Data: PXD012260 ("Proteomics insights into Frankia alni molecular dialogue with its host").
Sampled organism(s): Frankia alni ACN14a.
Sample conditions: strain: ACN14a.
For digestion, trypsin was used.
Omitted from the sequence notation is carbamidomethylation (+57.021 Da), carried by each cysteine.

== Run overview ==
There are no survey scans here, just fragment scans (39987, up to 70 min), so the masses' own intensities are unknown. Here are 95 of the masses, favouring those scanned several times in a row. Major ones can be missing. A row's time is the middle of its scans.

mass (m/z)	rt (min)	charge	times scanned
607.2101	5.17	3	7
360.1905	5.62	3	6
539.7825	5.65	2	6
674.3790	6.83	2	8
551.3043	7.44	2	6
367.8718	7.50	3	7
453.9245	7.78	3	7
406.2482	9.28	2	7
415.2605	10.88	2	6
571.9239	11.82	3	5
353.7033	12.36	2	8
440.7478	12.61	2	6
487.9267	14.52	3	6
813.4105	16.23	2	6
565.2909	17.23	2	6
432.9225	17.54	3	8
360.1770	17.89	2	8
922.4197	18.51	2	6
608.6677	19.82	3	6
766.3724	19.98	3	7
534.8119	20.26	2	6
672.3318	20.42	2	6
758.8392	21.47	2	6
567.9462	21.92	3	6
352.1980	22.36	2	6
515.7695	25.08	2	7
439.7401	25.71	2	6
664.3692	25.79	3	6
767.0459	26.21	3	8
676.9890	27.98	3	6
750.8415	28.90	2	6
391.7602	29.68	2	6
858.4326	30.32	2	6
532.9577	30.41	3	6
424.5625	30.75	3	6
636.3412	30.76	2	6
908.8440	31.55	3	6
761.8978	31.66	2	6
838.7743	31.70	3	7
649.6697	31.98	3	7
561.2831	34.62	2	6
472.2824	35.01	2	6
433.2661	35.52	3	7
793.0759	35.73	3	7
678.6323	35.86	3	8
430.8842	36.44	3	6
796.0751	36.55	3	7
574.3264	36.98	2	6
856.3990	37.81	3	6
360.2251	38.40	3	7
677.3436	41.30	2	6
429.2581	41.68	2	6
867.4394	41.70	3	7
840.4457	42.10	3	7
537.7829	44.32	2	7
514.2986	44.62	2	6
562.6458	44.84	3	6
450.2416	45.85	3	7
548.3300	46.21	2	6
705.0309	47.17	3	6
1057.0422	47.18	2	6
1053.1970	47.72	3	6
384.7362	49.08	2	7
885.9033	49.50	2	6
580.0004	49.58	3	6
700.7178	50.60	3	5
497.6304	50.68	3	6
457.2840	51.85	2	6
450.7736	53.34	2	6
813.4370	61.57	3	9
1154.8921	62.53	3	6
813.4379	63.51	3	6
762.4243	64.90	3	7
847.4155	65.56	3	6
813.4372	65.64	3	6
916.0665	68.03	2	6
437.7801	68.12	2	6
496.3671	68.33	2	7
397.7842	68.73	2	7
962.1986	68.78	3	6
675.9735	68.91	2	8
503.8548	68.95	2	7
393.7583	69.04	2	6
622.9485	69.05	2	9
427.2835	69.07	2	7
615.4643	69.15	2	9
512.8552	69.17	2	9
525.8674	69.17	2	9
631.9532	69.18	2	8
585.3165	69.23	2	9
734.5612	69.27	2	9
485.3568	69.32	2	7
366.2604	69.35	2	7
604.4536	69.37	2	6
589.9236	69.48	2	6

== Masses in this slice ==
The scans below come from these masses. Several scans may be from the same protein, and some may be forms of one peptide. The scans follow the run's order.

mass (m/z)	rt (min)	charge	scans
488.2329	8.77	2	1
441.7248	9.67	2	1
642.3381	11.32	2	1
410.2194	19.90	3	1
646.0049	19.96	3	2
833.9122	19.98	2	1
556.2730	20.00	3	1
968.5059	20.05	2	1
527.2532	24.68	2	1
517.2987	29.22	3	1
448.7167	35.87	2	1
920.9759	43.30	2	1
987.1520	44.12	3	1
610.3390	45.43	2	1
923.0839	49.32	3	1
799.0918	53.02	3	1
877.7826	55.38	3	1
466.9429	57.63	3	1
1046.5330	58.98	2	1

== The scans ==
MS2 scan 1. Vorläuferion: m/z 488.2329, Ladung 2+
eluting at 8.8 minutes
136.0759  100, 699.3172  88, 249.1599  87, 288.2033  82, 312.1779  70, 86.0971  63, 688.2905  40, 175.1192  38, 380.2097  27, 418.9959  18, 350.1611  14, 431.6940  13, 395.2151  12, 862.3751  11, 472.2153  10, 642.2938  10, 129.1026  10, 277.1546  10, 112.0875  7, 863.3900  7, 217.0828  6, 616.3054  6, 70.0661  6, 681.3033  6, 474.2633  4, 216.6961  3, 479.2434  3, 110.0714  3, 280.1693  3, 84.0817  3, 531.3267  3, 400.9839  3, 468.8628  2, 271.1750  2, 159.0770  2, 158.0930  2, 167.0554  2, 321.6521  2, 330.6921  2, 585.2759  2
Suggested sequence: LYGGGTDHR - 90%
Protein: glycogen phosphorylase (glgP, Q0RDG0)
Matched peaks: 86.0971 = immonium L/I; 110.0714 = immonium H; 112.0875 = immonium R-17; 136.0759 = immonium Y; 158.0930 = y1-17; 159.0770 = int. GT; 175.1192 = y1; 217.0828 = int. TD; 249.1599 = a2; 277.1546 = b2; 312.1779 = y2; 321.6521 = y6^2; 350.1611 = y7^2; 431.6940 = y8^2; 585.2759 = y5; 642.2938 = y6; 681.3033 = y7-18; 699.3172 = y7; 862.3751 = y8

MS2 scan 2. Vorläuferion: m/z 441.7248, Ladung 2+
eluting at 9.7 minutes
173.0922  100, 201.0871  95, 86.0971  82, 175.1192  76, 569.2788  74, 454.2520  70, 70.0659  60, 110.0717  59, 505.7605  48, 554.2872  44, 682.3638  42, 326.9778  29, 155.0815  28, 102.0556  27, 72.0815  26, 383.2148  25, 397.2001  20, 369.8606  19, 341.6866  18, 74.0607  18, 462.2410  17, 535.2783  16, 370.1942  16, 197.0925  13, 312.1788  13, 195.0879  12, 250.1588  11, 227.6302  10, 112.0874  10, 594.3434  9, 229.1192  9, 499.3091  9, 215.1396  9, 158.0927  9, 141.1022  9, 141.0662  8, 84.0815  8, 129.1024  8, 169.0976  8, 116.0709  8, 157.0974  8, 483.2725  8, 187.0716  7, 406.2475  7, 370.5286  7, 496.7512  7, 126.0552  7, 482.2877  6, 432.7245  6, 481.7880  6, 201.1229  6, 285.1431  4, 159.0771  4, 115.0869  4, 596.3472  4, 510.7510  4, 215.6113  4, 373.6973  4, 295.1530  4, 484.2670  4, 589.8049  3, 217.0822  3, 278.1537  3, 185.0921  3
Suggested sequence: AELDAAHR - 99%
Protein: FMN dependent NADH:quinone oxidoreductase (azoR, Q0RN11)
Matched peaks: 86.0971 = immonium L/I; 102.0556 = immonium E; 110.0717 = immonium H; 112.0874 = immonium R-17; 158.0927 = y1-17; 159.0771 = int. DA-28; 173.0922 = a2; 175.1192 = y1; 187.0716 = int. DA; 201.0871 = b2; 201.1229 = int. LD-28; 227.6302 = y4^2; 229.1192 = int. LD; 285.1431 = y5^2; 295.1530 = y2-17; 312.1788 = y2; 341.6866 = y6^2; 383.2148 = y3; 397.2001 = y7-18^2; 432.7245 = precursor-18^2; 454.2520 = y4; 569.2788 = y5; 682.3638 = y6

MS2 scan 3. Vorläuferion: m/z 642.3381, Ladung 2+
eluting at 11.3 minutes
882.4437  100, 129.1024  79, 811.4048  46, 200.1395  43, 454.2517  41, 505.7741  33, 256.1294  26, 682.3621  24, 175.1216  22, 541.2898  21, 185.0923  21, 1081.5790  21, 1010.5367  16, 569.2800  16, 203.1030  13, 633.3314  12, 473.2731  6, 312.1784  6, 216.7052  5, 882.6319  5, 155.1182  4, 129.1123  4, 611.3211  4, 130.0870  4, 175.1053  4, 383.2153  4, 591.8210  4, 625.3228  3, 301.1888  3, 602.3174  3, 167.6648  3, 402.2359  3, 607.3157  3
Relative to scan 2, this peptide measures about 401.23 Da heavier. The peaks in common include that scan's y1, y2, y3, y4, y5 and y6. Shifted by that mass: scan 2's b2 to 602.3174 (b6 here).
Suggested sequence: TTAKAELDAAHR - 99%
Protein: FMN dependent NADH:quinone oxidoreductase (azoR, Q0RN11)
Matched peaks: 129.1123 = immonium R; 175.1053 = a2; 175.1216 = y1; 185.0923 = b2-18; 200.1395 = int. AK; 203.1030 = b2; 256.1294 = b3-18; 301.1888 = int. TAK; 312.1784 = y2; 383.2153 = y3; 402.2359 = b4; 454.2517 = y4; 473.2731 = b5; 505.7741 = y9^2; 541.2898 = y10^2; 569.2800 = y5; 591.8210 = y11^2; 602.3174 = b6; 633.3314 = precursor-18^2; 682.3621 = y6; 811.4048 = y7; 882.4437 = y8; 1010.5367 = y9; 1081.5790 = y10

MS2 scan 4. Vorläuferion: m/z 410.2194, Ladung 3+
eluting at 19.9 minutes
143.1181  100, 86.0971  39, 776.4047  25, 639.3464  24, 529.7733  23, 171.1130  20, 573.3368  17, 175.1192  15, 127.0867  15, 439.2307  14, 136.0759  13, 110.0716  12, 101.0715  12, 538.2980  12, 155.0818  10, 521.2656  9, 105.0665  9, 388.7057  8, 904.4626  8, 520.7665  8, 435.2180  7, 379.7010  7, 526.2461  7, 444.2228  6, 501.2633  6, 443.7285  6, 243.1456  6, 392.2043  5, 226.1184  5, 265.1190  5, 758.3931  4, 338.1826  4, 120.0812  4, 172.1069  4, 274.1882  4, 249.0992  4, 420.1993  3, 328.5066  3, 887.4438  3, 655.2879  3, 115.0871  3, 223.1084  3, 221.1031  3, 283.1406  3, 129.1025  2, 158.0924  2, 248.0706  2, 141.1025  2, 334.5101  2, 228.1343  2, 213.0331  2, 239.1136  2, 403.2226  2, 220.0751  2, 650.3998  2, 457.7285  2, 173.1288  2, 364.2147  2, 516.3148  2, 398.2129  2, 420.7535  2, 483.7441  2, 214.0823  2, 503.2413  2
Suggested sequence: GLGPQHTVTYR - 99%
Protein: FMN dependent NADH:quinone oxidoreductase (azoR, Q0RN11)
Matched peaks: 86.0971 = immonium L/I; 101.0715 = immonium Q; 110.0716 = immonium H; 127.0867 = int. GP-28; 136.0759 = immonium Y; 143.1181 = a2; 155.0818 = int. GP; 158.0924 = y1-17; 171.1130 = b2; 175.1192 = y1; 221.1031 = int. HT-18; 226.1184 = int. PQ; 228.1343 = b3; 239.1136 = int. HT; 265.1190 = int. TY; 283.1406 = int. GPQ; 334.5101 = y8^3; 338.1826 = y2; 379.7010 = y6-18^2; 388.7057 = y6^2; 420.1993 = int. GPQH; 439.2307 = y3; 443.7285 = y7-18^2; 444.2228 = y7-17^2; 501.2633 = y8^2; 520.7665 = y9-18^2; 521.2656 = y9-18^2 iso1; 529.7733 = y9^2; 538.2980 = y4; 639.3464 = y5; 758.3931 = y6-18; 776.4047 = y6; 887.4438 = y7-17; 904.4626 = y7

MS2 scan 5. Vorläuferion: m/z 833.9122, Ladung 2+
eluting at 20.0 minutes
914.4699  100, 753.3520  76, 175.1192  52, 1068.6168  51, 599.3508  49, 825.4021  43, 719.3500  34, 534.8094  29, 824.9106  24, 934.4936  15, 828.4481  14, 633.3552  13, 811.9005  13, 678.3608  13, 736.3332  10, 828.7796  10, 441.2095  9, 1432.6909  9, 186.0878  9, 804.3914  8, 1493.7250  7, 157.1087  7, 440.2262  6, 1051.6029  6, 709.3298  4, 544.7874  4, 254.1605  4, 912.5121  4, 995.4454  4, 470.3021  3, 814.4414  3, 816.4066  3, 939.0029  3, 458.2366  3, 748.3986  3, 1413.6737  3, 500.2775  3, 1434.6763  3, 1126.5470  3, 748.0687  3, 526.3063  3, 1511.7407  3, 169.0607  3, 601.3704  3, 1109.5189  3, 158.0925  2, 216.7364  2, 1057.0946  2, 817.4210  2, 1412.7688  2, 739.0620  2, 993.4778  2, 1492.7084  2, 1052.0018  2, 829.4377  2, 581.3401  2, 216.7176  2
Suggested sequence: RPGETPDPAAAATQER - 90%
Protein: FMN dependent NADH:quinone oxidoreductase (azoR, Q0RN11)
Matched peaks: 157.1087 = y1-18; 158.0925 = y1-17; 175.1192 = y1; 254.1605 = b2; 440.2262 = b4; 736.3332 = b7-17; 753.3520 = b7; 817.4210 = y8; 824.9106 = precursor-18^2; 825.4021 = precursor-17^2; 914.4699 = y9; 1109.5189 = y11-17; 1126.5470 = y11; 1413.6737 = y14; 1492.7084 = b15

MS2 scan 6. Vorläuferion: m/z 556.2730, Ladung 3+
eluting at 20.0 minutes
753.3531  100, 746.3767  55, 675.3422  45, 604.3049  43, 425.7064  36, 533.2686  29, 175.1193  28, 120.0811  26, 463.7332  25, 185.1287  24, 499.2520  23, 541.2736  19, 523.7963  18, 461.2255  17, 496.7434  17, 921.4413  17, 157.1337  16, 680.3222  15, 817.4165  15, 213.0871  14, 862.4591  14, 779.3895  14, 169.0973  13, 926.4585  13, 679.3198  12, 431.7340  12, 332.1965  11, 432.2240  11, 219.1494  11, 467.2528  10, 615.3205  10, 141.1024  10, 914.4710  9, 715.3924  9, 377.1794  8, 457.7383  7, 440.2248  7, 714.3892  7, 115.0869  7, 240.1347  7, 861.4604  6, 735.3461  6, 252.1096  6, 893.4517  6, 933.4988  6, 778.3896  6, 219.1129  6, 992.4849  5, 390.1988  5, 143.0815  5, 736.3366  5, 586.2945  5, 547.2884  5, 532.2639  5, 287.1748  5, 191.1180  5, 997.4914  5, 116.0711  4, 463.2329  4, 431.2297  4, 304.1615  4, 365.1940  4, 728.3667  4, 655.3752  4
Same neutral mass as scan 5, at another charge and at about the same time. Recurring here: that scan's b4, b7, y1, y8 and y9.
Suggested sequence: RPGETPDPAAAATQER - 90%
Protein: FMN dependent NADH:quinone oxidoreductase (azoR, Q0RN11)
Matched peaks: 115.0869 = int. AA-28; 141.1024 = int. PA-28; 143.0815 = int. AA; 169.0973 = int. PA; 175.1193 = y1; 213.0871 = int. PD; 240.1347 = int. PAA; 304.1615 = y2; 377.1794 = b7^2; 425.7064 = b8^2; 432.2240 = y3; 440.2248 = b4; 457.7383 = y9^2; 461.2255 = b9^2; 496.7434 = b10^2; 532.2639 = b11^2; 533.2686 = y4; 541.2736 = b5; 586.2945 = y5-18; 604.3049 = y5; 675.3422 = y6; 728.3667 = y7-18; 735.3461 = b7-18; 746.3767 = y7; 753.3531 = b7; 817.4165 = y8; 893.4517 = a9; 914.4710 = y9; 921.4413 = b9; 992.4849 = b10

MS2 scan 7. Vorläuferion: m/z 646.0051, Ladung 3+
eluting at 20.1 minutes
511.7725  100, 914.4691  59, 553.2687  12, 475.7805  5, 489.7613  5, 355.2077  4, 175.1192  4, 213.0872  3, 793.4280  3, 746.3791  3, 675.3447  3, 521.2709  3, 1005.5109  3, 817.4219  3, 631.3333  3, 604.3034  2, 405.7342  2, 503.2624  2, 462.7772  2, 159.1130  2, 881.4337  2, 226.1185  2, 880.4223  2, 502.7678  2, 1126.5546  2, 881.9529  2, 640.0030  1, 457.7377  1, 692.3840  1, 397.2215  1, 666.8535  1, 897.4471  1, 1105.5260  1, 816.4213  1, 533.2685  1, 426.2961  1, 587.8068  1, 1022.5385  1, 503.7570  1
Compared with scan 5, this peptide measures about 269.18 Da heavier. Shared peaks include that scan's y1, y8, y9 and y11. Moved by the same mass: scan 5's b7 to 1022.5385 (b9 here).
Suggested sequence: LRRPGETPDPAAAATQER - 99%
Protein: FMN dependent NADH:quinone oxidoreductase (azoR, Q0RN11)
Matched peaks: 175.1192 = y1; 213.0872 = int. PD; 355.2077 = b6^2; 397.2215 = b7-17^2; 405.7342 = b7^2; 426.2961 = b3; 457.7377 = y9^2; 502.7678 = b9-18^2; 503.2624 = b9-17^2; 511.7725 = b9^2; 533.2685 = y4; 604.3034 = y5; 631.3333 = b12^2; 640.0030 = precursor-18^3; 666.8535 = b13^2; 675.3447 = y6; 692.3840 = b6-17; 746.3791 = y7; 793.4280 = b7-17; 817.4219 = y8; 881.4337 = b17^2; 897.4471 = y9-17; 914.4691 = y9; 1005.5109 = b9-17; 1022.5385 = b9; 1126.5546 = y11

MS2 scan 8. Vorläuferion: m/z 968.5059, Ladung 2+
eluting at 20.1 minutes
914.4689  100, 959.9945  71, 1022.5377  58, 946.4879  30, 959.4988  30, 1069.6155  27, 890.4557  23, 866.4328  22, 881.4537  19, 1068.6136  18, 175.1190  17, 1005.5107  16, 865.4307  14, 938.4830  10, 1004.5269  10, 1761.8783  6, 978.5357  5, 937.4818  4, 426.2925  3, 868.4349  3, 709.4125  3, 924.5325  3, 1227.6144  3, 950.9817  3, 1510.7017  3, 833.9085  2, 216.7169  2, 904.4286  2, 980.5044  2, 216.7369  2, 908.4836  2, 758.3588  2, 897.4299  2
Same neutral mass as scan 7, in a different charge state and at about the same time. The peaks in common include that scan's b3, b9, b17^2, y1 and y9.
Suggested sequence: LRRPGETPDPAAAATQER - 90%
Protein: FMN dependent NADH:quinone oxidoreductase (azoR, Q0RN11)
Matched peaks: 175.1190 = y1; 426.2925 = b3; 709.4125 = b6; 833.9085 = y16^2; 881.4537 = b17^2; 897.4299 = y9-17; 914.4689 = y9; 959.4988 = precursor-18^2; 959.9945 = precursor-17^2; 1004.5269 = b9-18; 1005.5107 = b9-17; 1022.5377 = b9; 1227.6144 = y12; 1510.7017 = y15; 1761.8783 = b17

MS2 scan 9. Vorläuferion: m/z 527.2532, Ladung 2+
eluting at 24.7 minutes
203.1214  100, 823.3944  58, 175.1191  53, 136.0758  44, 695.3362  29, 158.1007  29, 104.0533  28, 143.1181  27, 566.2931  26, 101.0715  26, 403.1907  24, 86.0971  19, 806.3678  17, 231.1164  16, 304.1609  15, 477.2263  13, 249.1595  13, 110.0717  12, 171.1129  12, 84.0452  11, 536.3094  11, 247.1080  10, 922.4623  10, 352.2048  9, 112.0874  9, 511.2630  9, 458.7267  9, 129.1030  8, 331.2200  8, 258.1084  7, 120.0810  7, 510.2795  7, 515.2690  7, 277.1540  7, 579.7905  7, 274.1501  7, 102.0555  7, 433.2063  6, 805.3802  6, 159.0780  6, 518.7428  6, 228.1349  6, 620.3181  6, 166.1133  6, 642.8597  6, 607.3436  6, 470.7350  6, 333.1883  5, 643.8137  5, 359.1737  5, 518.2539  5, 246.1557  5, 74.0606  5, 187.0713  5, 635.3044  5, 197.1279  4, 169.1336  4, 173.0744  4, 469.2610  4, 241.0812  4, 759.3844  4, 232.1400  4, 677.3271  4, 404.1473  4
Suggested sequence: MVQEYVER - 99%
Protein: glycogen phosphorylase (glgP, Q0RDG0)
Matched peaks: 84.0452 = immonium E-18; 101.0715 = immonium Q; 102.0555 = immonium E; 104.0533 = immonium M; 112.0874 = immonium R-17; 136.0758 = immonium Y; 175.1191 = y1; 203.1214 = a2; 228.1349 = int. VQ; 231.1164 = b2; 258.1084 = int. QE; 304.1609 = y2; 359.1737 = b3; 518.2539 = precursor-18^2; 518.7428 = precursor-17^2; 566.2931 = y4; 677.3271 = y5-18; 695.3362 = y5; 805.3802 = y6-18; 806.3678 = y6-17; 823.3944 = y6; 922.4623 = y7

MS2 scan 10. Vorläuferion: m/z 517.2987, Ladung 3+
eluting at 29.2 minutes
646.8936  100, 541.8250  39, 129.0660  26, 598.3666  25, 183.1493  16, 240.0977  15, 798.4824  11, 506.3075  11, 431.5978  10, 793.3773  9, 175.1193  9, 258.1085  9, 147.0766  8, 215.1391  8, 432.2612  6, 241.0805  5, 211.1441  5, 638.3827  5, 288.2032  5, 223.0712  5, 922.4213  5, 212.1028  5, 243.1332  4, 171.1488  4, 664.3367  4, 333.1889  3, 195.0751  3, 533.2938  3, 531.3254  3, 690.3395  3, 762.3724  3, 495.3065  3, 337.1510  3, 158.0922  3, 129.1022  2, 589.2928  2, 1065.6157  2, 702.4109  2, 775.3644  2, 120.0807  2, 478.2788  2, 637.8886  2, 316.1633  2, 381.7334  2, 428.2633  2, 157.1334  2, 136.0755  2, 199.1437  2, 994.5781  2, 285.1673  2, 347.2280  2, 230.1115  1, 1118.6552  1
Suggested sequence: EQPLAGRPAVVVSAR - 99%
Protein: FMN dependent NADH:quinone oxidoreductase (azoR, Q0RN11)
Matched peaks: 129.0660 = int. AG; 158.0922 = y1-17; 171.1488 = int. VV-28; 175.1193 = y1; 183.1493 = int. PL-28; 199.1437 = int. VV; 211.1441 = int. PL; 230.1115 = a2; 240.0977 = b2-18; 241.0805 = b2-17; 258.1085 = b2; 285.1673 = int. AGR; 316.1633 = y3-17; 333.1889 = y3; 337.1510 = b3-18; 431.5978 = y13^3; 432.2612 = y4; 495.3065 = int. PLAGR; 506.3075 = y10^2; 531.3254 = y5; 541.8250 = y11^2; 598.3666 = y12^2; 637.8886 = y13-18^2; 638.3827 = y13-17^2; 646.8936 = y13^2; 702.4109 = y14-17^2; 798.4824 = y8; 994.5781 = y10-17; 1065.6157 = y11-17

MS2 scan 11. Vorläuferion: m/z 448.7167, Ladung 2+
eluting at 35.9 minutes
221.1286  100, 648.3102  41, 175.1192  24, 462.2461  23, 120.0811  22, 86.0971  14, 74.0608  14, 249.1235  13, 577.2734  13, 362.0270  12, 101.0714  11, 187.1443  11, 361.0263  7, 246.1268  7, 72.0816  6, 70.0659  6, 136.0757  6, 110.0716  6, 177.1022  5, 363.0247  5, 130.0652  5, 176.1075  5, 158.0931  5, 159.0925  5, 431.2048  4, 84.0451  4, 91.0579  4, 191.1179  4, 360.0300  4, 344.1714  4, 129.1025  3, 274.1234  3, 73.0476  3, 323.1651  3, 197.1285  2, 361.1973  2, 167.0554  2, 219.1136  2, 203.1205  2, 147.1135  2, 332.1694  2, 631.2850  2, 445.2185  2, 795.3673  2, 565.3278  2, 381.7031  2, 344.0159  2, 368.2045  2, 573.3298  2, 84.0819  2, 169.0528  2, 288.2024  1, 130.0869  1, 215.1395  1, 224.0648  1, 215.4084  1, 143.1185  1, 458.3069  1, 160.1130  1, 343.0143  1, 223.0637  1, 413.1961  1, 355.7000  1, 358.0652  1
Suggested sequence: TFADTWR - 99%
Protein: FMN dependent NADH:quinone oxidoreductase (azoR, Q0RN11)
Matched peaks: 74.0608 = a1; 120.0811 = immonium F; 158.0931 = y1-17; 159.0925 = immonium W; 175.1192 = y1; 191.1179 = int. FA-28; 219.1136 = int. FA; 221.1286 = a2; 249.1235 = b2; 344.1714 = y2-17; 361.1973 = y2; 445.2185 = y3-17; 462.2461 = y3; 577.2734 = y4; 631.2850 = y5-17; 648.3102 = y5

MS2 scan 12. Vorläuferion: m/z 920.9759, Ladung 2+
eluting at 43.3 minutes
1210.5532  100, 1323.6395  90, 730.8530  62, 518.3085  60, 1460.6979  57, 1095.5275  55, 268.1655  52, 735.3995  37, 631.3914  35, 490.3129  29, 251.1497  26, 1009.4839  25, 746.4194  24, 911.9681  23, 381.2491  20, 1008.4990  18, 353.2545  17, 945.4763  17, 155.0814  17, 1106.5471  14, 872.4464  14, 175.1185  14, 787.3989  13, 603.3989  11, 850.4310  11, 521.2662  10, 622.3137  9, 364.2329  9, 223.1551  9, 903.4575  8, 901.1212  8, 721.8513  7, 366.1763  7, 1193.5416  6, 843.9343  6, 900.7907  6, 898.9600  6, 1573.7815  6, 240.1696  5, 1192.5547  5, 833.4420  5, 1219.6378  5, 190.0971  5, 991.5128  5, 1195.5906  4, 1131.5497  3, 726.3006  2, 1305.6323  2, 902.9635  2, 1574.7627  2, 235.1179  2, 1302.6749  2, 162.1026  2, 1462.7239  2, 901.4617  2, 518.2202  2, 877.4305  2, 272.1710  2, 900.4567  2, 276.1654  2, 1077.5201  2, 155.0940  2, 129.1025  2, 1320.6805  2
Suggested sequence: PGLLHLDSSADLTGSTTR - 99%
Protein: FMN dependent NADH:quinone oxidoreductase (azoR, Q0RN11)
Matched peaks: 155.0814 = b2; 175.1185 = y1; 223.1551 = int. LH-28; 240.1696 = a3; 251.1497 = int. LH; 268.1655 = b3; 276.1654 = y2; 353.2545 = a4; 364.2329 = int. LLH; 366.1763 = int. HLD; 381.2491 = b4; 490.3129 = a5; 518.3085 = b5; 521.2662 = y5; 603.3989 = a6; 622.3137 = y6; 631.3914 = b6; 721.8513 = y14-18^2; 730.8530 = y14^2; 735.3995 = y7; 746.4194 = b7; 787.3989 = y15^2; 843.9343 = y16^2; 850.4310 = y8; 872.4464 = y17^2; 903.4575 = y9-18; 911.9681 = precursor-18^2; 991.5128 = b10; 1008.4990 = y10; 1077.5201 = y11-18; 1095.5275 = y11; 1106.5471 = b11; 1210.5532 = y12; 1219.6378 = b12; 1302.6749 = b13-18; 1305.6323 = y13-18; 1320.6805 = b13; 1323.6395 = y13; 1460.6979 = y14; 1573.7815 = y15

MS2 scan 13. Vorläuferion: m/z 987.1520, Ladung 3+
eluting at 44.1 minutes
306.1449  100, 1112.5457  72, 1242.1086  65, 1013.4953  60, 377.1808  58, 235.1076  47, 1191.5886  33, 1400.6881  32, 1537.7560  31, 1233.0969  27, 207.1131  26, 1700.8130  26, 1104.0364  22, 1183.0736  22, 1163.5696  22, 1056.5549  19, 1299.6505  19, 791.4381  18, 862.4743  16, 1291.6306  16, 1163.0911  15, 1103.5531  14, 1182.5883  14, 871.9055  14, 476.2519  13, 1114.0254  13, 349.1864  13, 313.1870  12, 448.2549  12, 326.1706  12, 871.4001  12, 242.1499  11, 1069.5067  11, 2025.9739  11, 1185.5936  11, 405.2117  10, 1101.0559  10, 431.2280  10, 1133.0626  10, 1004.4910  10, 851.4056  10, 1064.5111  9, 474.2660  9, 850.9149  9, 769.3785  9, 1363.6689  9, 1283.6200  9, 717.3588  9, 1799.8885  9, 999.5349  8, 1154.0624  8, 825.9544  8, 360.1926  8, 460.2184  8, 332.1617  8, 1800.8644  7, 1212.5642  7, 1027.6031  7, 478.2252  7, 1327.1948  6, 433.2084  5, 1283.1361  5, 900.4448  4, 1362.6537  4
Suggested sequence: AYAAVTGTPTPEVYHTNEGHAGFLGLER at M+1 - 99%
Protein: glycogen phosphorylase (glgP, Q0RDG0)
Matched peaks: 207.1131 = a2; 235.1076 = b2; 242.1499 = int. AAV; 306.1449 = b3; 326.1706 = int. PEV; 349.1864 = a4; 377.1808 = b4; 405.2117 = int. YAAV; 448.2549 = a5; 474.2660 = y4; 476.2519 = b5; 717.3588 = b8-18; 769.3785 = y14^2; 791.4381 = y7; 850.9149 = y15^2; 862.4743 = y8; 900.4448 = y16^2; 999.5349 = y9; 1004.4910 = y18-18^2; 1013.4953 = y18^2; 1056.5549 = y10; 1103.5531 = y20-18^2; 1104.0364 = y20-17^2; 1112.5457 = y20^2; 1154.0624 = y21-18^2; 1182.5883 = y22-18^2; 1183.0736 = y22-17^2; 1185.5936 = y11; 1191.5886 = y22^2; 1233.0969 = y23-18^2; 1242.1086 = y23^2; 1283.1361 = y24-17^2; 1291.6306 = y24^2; 1299.6505 = y12; 1362.6537 = y26^2; 1400.6881 = y13; 1537.7560 = y14; 1700.8130 = y15; 1799.8885 = y16; 2025.9739 = y18

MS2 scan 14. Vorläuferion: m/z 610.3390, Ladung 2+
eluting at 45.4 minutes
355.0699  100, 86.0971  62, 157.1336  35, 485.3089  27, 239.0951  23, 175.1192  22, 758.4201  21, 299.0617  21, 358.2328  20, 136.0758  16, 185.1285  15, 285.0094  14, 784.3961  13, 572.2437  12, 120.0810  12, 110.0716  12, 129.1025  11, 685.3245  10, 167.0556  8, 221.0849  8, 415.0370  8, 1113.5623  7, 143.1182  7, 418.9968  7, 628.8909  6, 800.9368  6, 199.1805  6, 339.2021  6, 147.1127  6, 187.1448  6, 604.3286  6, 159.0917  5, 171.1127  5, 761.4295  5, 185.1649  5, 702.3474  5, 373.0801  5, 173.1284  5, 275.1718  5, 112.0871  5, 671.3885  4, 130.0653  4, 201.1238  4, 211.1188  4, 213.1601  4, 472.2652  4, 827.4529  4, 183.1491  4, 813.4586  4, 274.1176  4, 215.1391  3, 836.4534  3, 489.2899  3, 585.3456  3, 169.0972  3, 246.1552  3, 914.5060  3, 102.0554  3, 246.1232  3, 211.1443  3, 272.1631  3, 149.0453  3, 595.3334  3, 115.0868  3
Suggested sequence: none found

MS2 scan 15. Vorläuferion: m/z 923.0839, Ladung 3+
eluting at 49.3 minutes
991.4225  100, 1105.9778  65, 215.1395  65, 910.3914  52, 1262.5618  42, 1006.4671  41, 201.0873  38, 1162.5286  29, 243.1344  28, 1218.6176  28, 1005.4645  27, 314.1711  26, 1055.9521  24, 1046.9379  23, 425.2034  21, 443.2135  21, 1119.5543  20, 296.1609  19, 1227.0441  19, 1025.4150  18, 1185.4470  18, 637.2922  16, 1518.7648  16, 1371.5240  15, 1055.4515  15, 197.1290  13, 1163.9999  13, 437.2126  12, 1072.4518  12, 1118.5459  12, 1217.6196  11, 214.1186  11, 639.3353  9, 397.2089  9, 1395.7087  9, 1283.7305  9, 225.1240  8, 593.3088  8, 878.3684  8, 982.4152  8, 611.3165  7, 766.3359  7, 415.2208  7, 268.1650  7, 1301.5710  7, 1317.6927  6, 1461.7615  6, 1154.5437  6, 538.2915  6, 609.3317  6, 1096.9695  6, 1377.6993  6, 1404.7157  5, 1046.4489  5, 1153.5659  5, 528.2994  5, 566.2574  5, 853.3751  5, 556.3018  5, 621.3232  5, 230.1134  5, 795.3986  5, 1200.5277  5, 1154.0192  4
Suggested sequence: no reliable match
Some peaks fit a peptide that may have been co-isolated: EIAELTQPERVEWCDGSEAEFDR/3 at m/z 922.75, with 243.1344 = b2; 314.1711 = b3; 437.2126 = y3; 443.2135 = b4; 556.3018 = b5; 566.2574 = y4; 637.2922 = y5; 766.3359 = y6; 910.3914 = y8; 1025.4150 = y9; 1185.4470 = y10; 1371.5240 = y11; 1395.7087 = b12

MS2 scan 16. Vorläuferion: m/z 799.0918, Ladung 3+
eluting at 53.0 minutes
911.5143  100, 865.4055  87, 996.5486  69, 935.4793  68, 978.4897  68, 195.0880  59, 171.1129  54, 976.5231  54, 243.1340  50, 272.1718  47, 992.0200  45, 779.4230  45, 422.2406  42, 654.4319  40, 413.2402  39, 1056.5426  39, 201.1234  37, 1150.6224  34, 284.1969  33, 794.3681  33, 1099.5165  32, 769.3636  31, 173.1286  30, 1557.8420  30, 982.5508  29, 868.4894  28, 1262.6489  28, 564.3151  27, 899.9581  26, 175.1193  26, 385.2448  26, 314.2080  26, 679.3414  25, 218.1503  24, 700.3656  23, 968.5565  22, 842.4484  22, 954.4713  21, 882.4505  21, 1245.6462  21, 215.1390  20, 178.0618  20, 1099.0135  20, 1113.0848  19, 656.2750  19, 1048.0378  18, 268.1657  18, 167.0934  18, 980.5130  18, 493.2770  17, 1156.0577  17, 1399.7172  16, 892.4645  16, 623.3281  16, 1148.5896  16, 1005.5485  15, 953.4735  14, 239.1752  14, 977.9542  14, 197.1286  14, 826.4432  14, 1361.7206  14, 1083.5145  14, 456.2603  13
Suggested sequence: AVIELADRQPGPGLLADDAAGFAK - 99%
Protein: glycogen phosphorylase (glgP, Q0RDG0)
Matched peaks: 171.1129 = b2; 201.1234 = y2-17; 215.1390 = int. IE-28; 218.1503 = y2; 243.1340 = int. IE; 268.1657 = int. PGL; 284.1969 = b3; 385.2448 = a4; 413.2402 = b4; 422.2406 = y4; 456.2603 = int. LADR; 493.2770 = y5; 564.3151 = y6; 623.3281 = y13^2; 679.3414 = y7; 700.3656 = y15^2; 794.3681 = y8; 842.4484 = y17^2; 865.4055 = y9; 868.4894 = b8; 899.9581 = y18^2; 935.4793 = y19^2; 968.5565 = a9; 978.4897 = y10; 992.0200 = y20^2; 996.5486 = b9; 1056.5426 = y21^2; 1113.0848 = y22^2; 1148.5896 = y12; 1150.6224 = b11; 1245.6462 = y13; 1399.7172 = y15

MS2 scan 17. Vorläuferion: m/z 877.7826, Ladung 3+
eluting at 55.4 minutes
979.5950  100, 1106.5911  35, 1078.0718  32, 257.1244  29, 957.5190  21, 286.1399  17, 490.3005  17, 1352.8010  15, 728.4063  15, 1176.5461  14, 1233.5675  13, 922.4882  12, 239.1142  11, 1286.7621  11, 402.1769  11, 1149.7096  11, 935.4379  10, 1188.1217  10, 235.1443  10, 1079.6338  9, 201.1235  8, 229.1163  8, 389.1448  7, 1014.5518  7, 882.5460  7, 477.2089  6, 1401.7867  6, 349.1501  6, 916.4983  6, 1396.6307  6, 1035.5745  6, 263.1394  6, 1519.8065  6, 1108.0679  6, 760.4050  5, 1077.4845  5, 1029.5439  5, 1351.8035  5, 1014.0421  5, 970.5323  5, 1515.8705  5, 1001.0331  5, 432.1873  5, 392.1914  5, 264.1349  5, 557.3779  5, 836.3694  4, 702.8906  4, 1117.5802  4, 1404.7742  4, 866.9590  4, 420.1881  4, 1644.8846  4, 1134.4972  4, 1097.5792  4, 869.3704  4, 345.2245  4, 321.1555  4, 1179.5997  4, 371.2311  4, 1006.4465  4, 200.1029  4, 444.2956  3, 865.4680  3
Suggested sequence: GAQYGPGSPTAGWDHAVPPVELVLGR - 99%
Protein: FMN dependent NADH:quinone oxidoreductase (azoR, Q0RN11)
Matched peaks: 200.1029 = int. AQ; 239.1142 = b3-18; 257.1244 = b3; 286.1399 = int. SPT; 345.2245 = y3; 349.1501 = int. QYG; 392.1914 = a4; 402.1769 = b4-18; 420.1881 = b4; 444.2956 = y4; 477.2089 = b5; 490.3005 = y9^2; 557.3779 = y5; 882.5460 = y8; 957.5190 = y18^2; 979.5950 = y9; 1001.0331 = y19^2; 1029.5439 = y20^2; 1078.0718 = y21^2; 1097.5792 = y22-18^2; 1106.5911 = y22^2; 1149.7096 = y11; 1179.5997 = y23-17^2; 1188.1217 = y23^2; 1286.7621 = y12; 1401.7867 = y13; 1644.8846 = y15

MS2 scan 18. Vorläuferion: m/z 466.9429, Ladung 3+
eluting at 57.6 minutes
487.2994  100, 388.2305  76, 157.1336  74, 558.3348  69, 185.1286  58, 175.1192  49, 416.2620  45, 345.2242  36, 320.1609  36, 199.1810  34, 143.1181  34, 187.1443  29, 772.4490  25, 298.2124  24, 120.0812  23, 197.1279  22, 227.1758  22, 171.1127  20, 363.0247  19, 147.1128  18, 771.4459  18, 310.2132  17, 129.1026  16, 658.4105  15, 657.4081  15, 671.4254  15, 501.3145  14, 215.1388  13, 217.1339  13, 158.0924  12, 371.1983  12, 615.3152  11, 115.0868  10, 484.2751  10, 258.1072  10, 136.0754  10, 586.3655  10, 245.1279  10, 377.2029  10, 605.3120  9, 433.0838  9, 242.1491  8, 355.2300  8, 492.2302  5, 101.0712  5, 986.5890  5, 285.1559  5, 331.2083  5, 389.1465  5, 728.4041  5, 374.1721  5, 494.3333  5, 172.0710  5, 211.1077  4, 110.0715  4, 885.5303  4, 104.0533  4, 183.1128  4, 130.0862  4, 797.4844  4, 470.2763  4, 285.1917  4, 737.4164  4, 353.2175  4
Suggested sequence: LLQEMLLGIGGVR - 99%
Protein: glycogen phosphorylase (glgP, Q0RDG0)
Matched peaks: 101.0712 = immonium Q; 104.0533 = immonium M; 158.0924 = y1-17; 175.1192 = y1; 199.1810 = a2; 227.1758 = b2; 285.1559 = int. GIGG; 331.2083 = y3; 355.2300 = b3; 371.1983 = y4-17; 374.1721 = int. EML; 388.2305 = y4; 389.1465 = int. QEM; 484.2751 = b4; 501.3145 = y5; 558.3348 = y6; 615.3152 = b5; 671.4254 = y7; 728.4041 = b6
Probable co-eluting peptide: ALLLTINGIAAGLR/3 at m/z 465.96, with 185.1286 = b2; 298.2124 = b3; 345.2242 = y3; 416.2620 = y4; 487.2994 = y5; 657.4081 = y7; 771.4459 = y8

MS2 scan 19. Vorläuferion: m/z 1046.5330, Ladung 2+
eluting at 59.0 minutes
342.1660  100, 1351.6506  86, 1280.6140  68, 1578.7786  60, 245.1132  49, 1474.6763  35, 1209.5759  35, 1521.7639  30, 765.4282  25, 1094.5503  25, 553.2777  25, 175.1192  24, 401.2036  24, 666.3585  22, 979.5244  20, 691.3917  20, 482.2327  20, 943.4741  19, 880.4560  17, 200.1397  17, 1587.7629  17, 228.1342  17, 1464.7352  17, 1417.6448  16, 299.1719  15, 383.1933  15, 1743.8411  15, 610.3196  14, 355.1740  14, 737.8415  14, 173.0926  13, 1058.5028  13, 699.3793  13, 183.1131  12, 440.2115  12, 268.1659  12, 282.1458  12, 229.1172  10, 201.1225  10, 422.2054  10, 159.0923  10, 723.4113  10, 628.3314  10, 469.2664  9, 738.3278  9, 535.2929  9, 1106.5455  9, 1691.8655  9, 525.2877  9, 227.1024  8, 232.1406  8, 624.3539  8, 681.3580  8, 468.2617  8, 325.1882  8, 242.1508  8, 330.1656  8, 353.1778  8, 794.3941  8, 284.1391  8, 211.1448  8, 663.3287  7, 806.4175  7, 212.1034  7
Suggested sequence: ATIDLGGLAADDVDVLASYGR - 99%
Protein: glycogen phosphorylase (glgP, Q0RDG0)
Matched peaks: 173.0926 = b2; 175.1192 = y1; 201.1225 = int. ID-28; 228.1342 = int. LGG; 229.1172 = int. ID; 232.1406 = y2; 242.1508 = int. GLA; 268.1659 = b3-18; 299.1719 = int. GGLA; 330.1656 = int. TID; 383.1933 = b4-18; 401.2036 = b4; 482.2327 = y4; 553.2777 = y5; 610.3196 = b7-18; 628.3314 = b7; 666.3585 = y6; 723.4113 = b8-18; 765.4282 = y7; 880.4560 = y8; 979.5244 = y9; 1094.5503 = y10; 1209.5759 = y11; 1280.6140 = y12; 1351.6506 = y13; 1464.7352 = y14; 1521.7639 = y15; 1578.7786 = y16; 1691.8655 = y17

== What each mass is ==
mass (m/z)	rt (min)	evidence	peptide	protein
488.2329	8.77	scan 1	LYGGGTDHR	glgP
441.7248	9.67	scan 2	AELDAAHR	azoR
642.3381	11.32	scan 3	TTAKAELDAAHR	azoR
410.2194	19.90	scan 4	GLGPQHTVTYR	azoR
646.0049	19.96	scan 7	LRRPGETPDPAAAATQER	azoR
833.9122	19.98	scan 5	RPGETPDPAAAATQER	azoR
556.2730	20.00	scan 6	RPGETPDPAAAATQER	azoR
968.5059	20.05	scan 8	LRRPGETPDPAAAATQER	azoR
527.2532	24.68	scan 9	MVQEYVER	glgP
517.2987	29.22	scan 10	EQPLAGRPAVVVSAR	azoR
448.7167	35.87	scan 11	TFADTWR	azoR
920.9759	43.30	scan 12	PGLLHLDSSADLTGSTTR	azoR
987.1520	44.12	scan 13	AYAAVTGTPTPEVYHTNEGHAGFLGLER at M+1	glgP
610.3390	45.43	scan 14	no label	-
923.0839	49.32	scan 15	no label	-
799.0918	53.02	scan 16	AVIELADRQPGPGLLADDAAGFAK	glgP
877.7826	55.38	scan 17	GAQYGPGSPTAGWDHAVPPVELVLGR	azoR
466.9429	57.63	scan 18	LLQEMLLGIGGVR	glgP
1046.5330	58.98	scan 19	ATIDLGGLAADDVDVLASYGR	glgP

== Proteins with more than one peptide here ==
- Scans 1, 9, 13, 16, 18 and 19: 6 peptides of glycogen phosphorylase (glgP, Q0RDG0). These scans cover residues 240-261, 265-292, 422-445, 700-707 and 768-788 of its 852 residues.
- Scans 2, 3, 4, 5, 6, 7, 8, 10, 11, 12 and 17: 9 peptides of FMN dependent NADH:quinone oxidoreductase (azoR, Q0RN11). These scans cover residues 2-19, 24-41, 62-79, 125-165 and 192-203 of its 220 residues.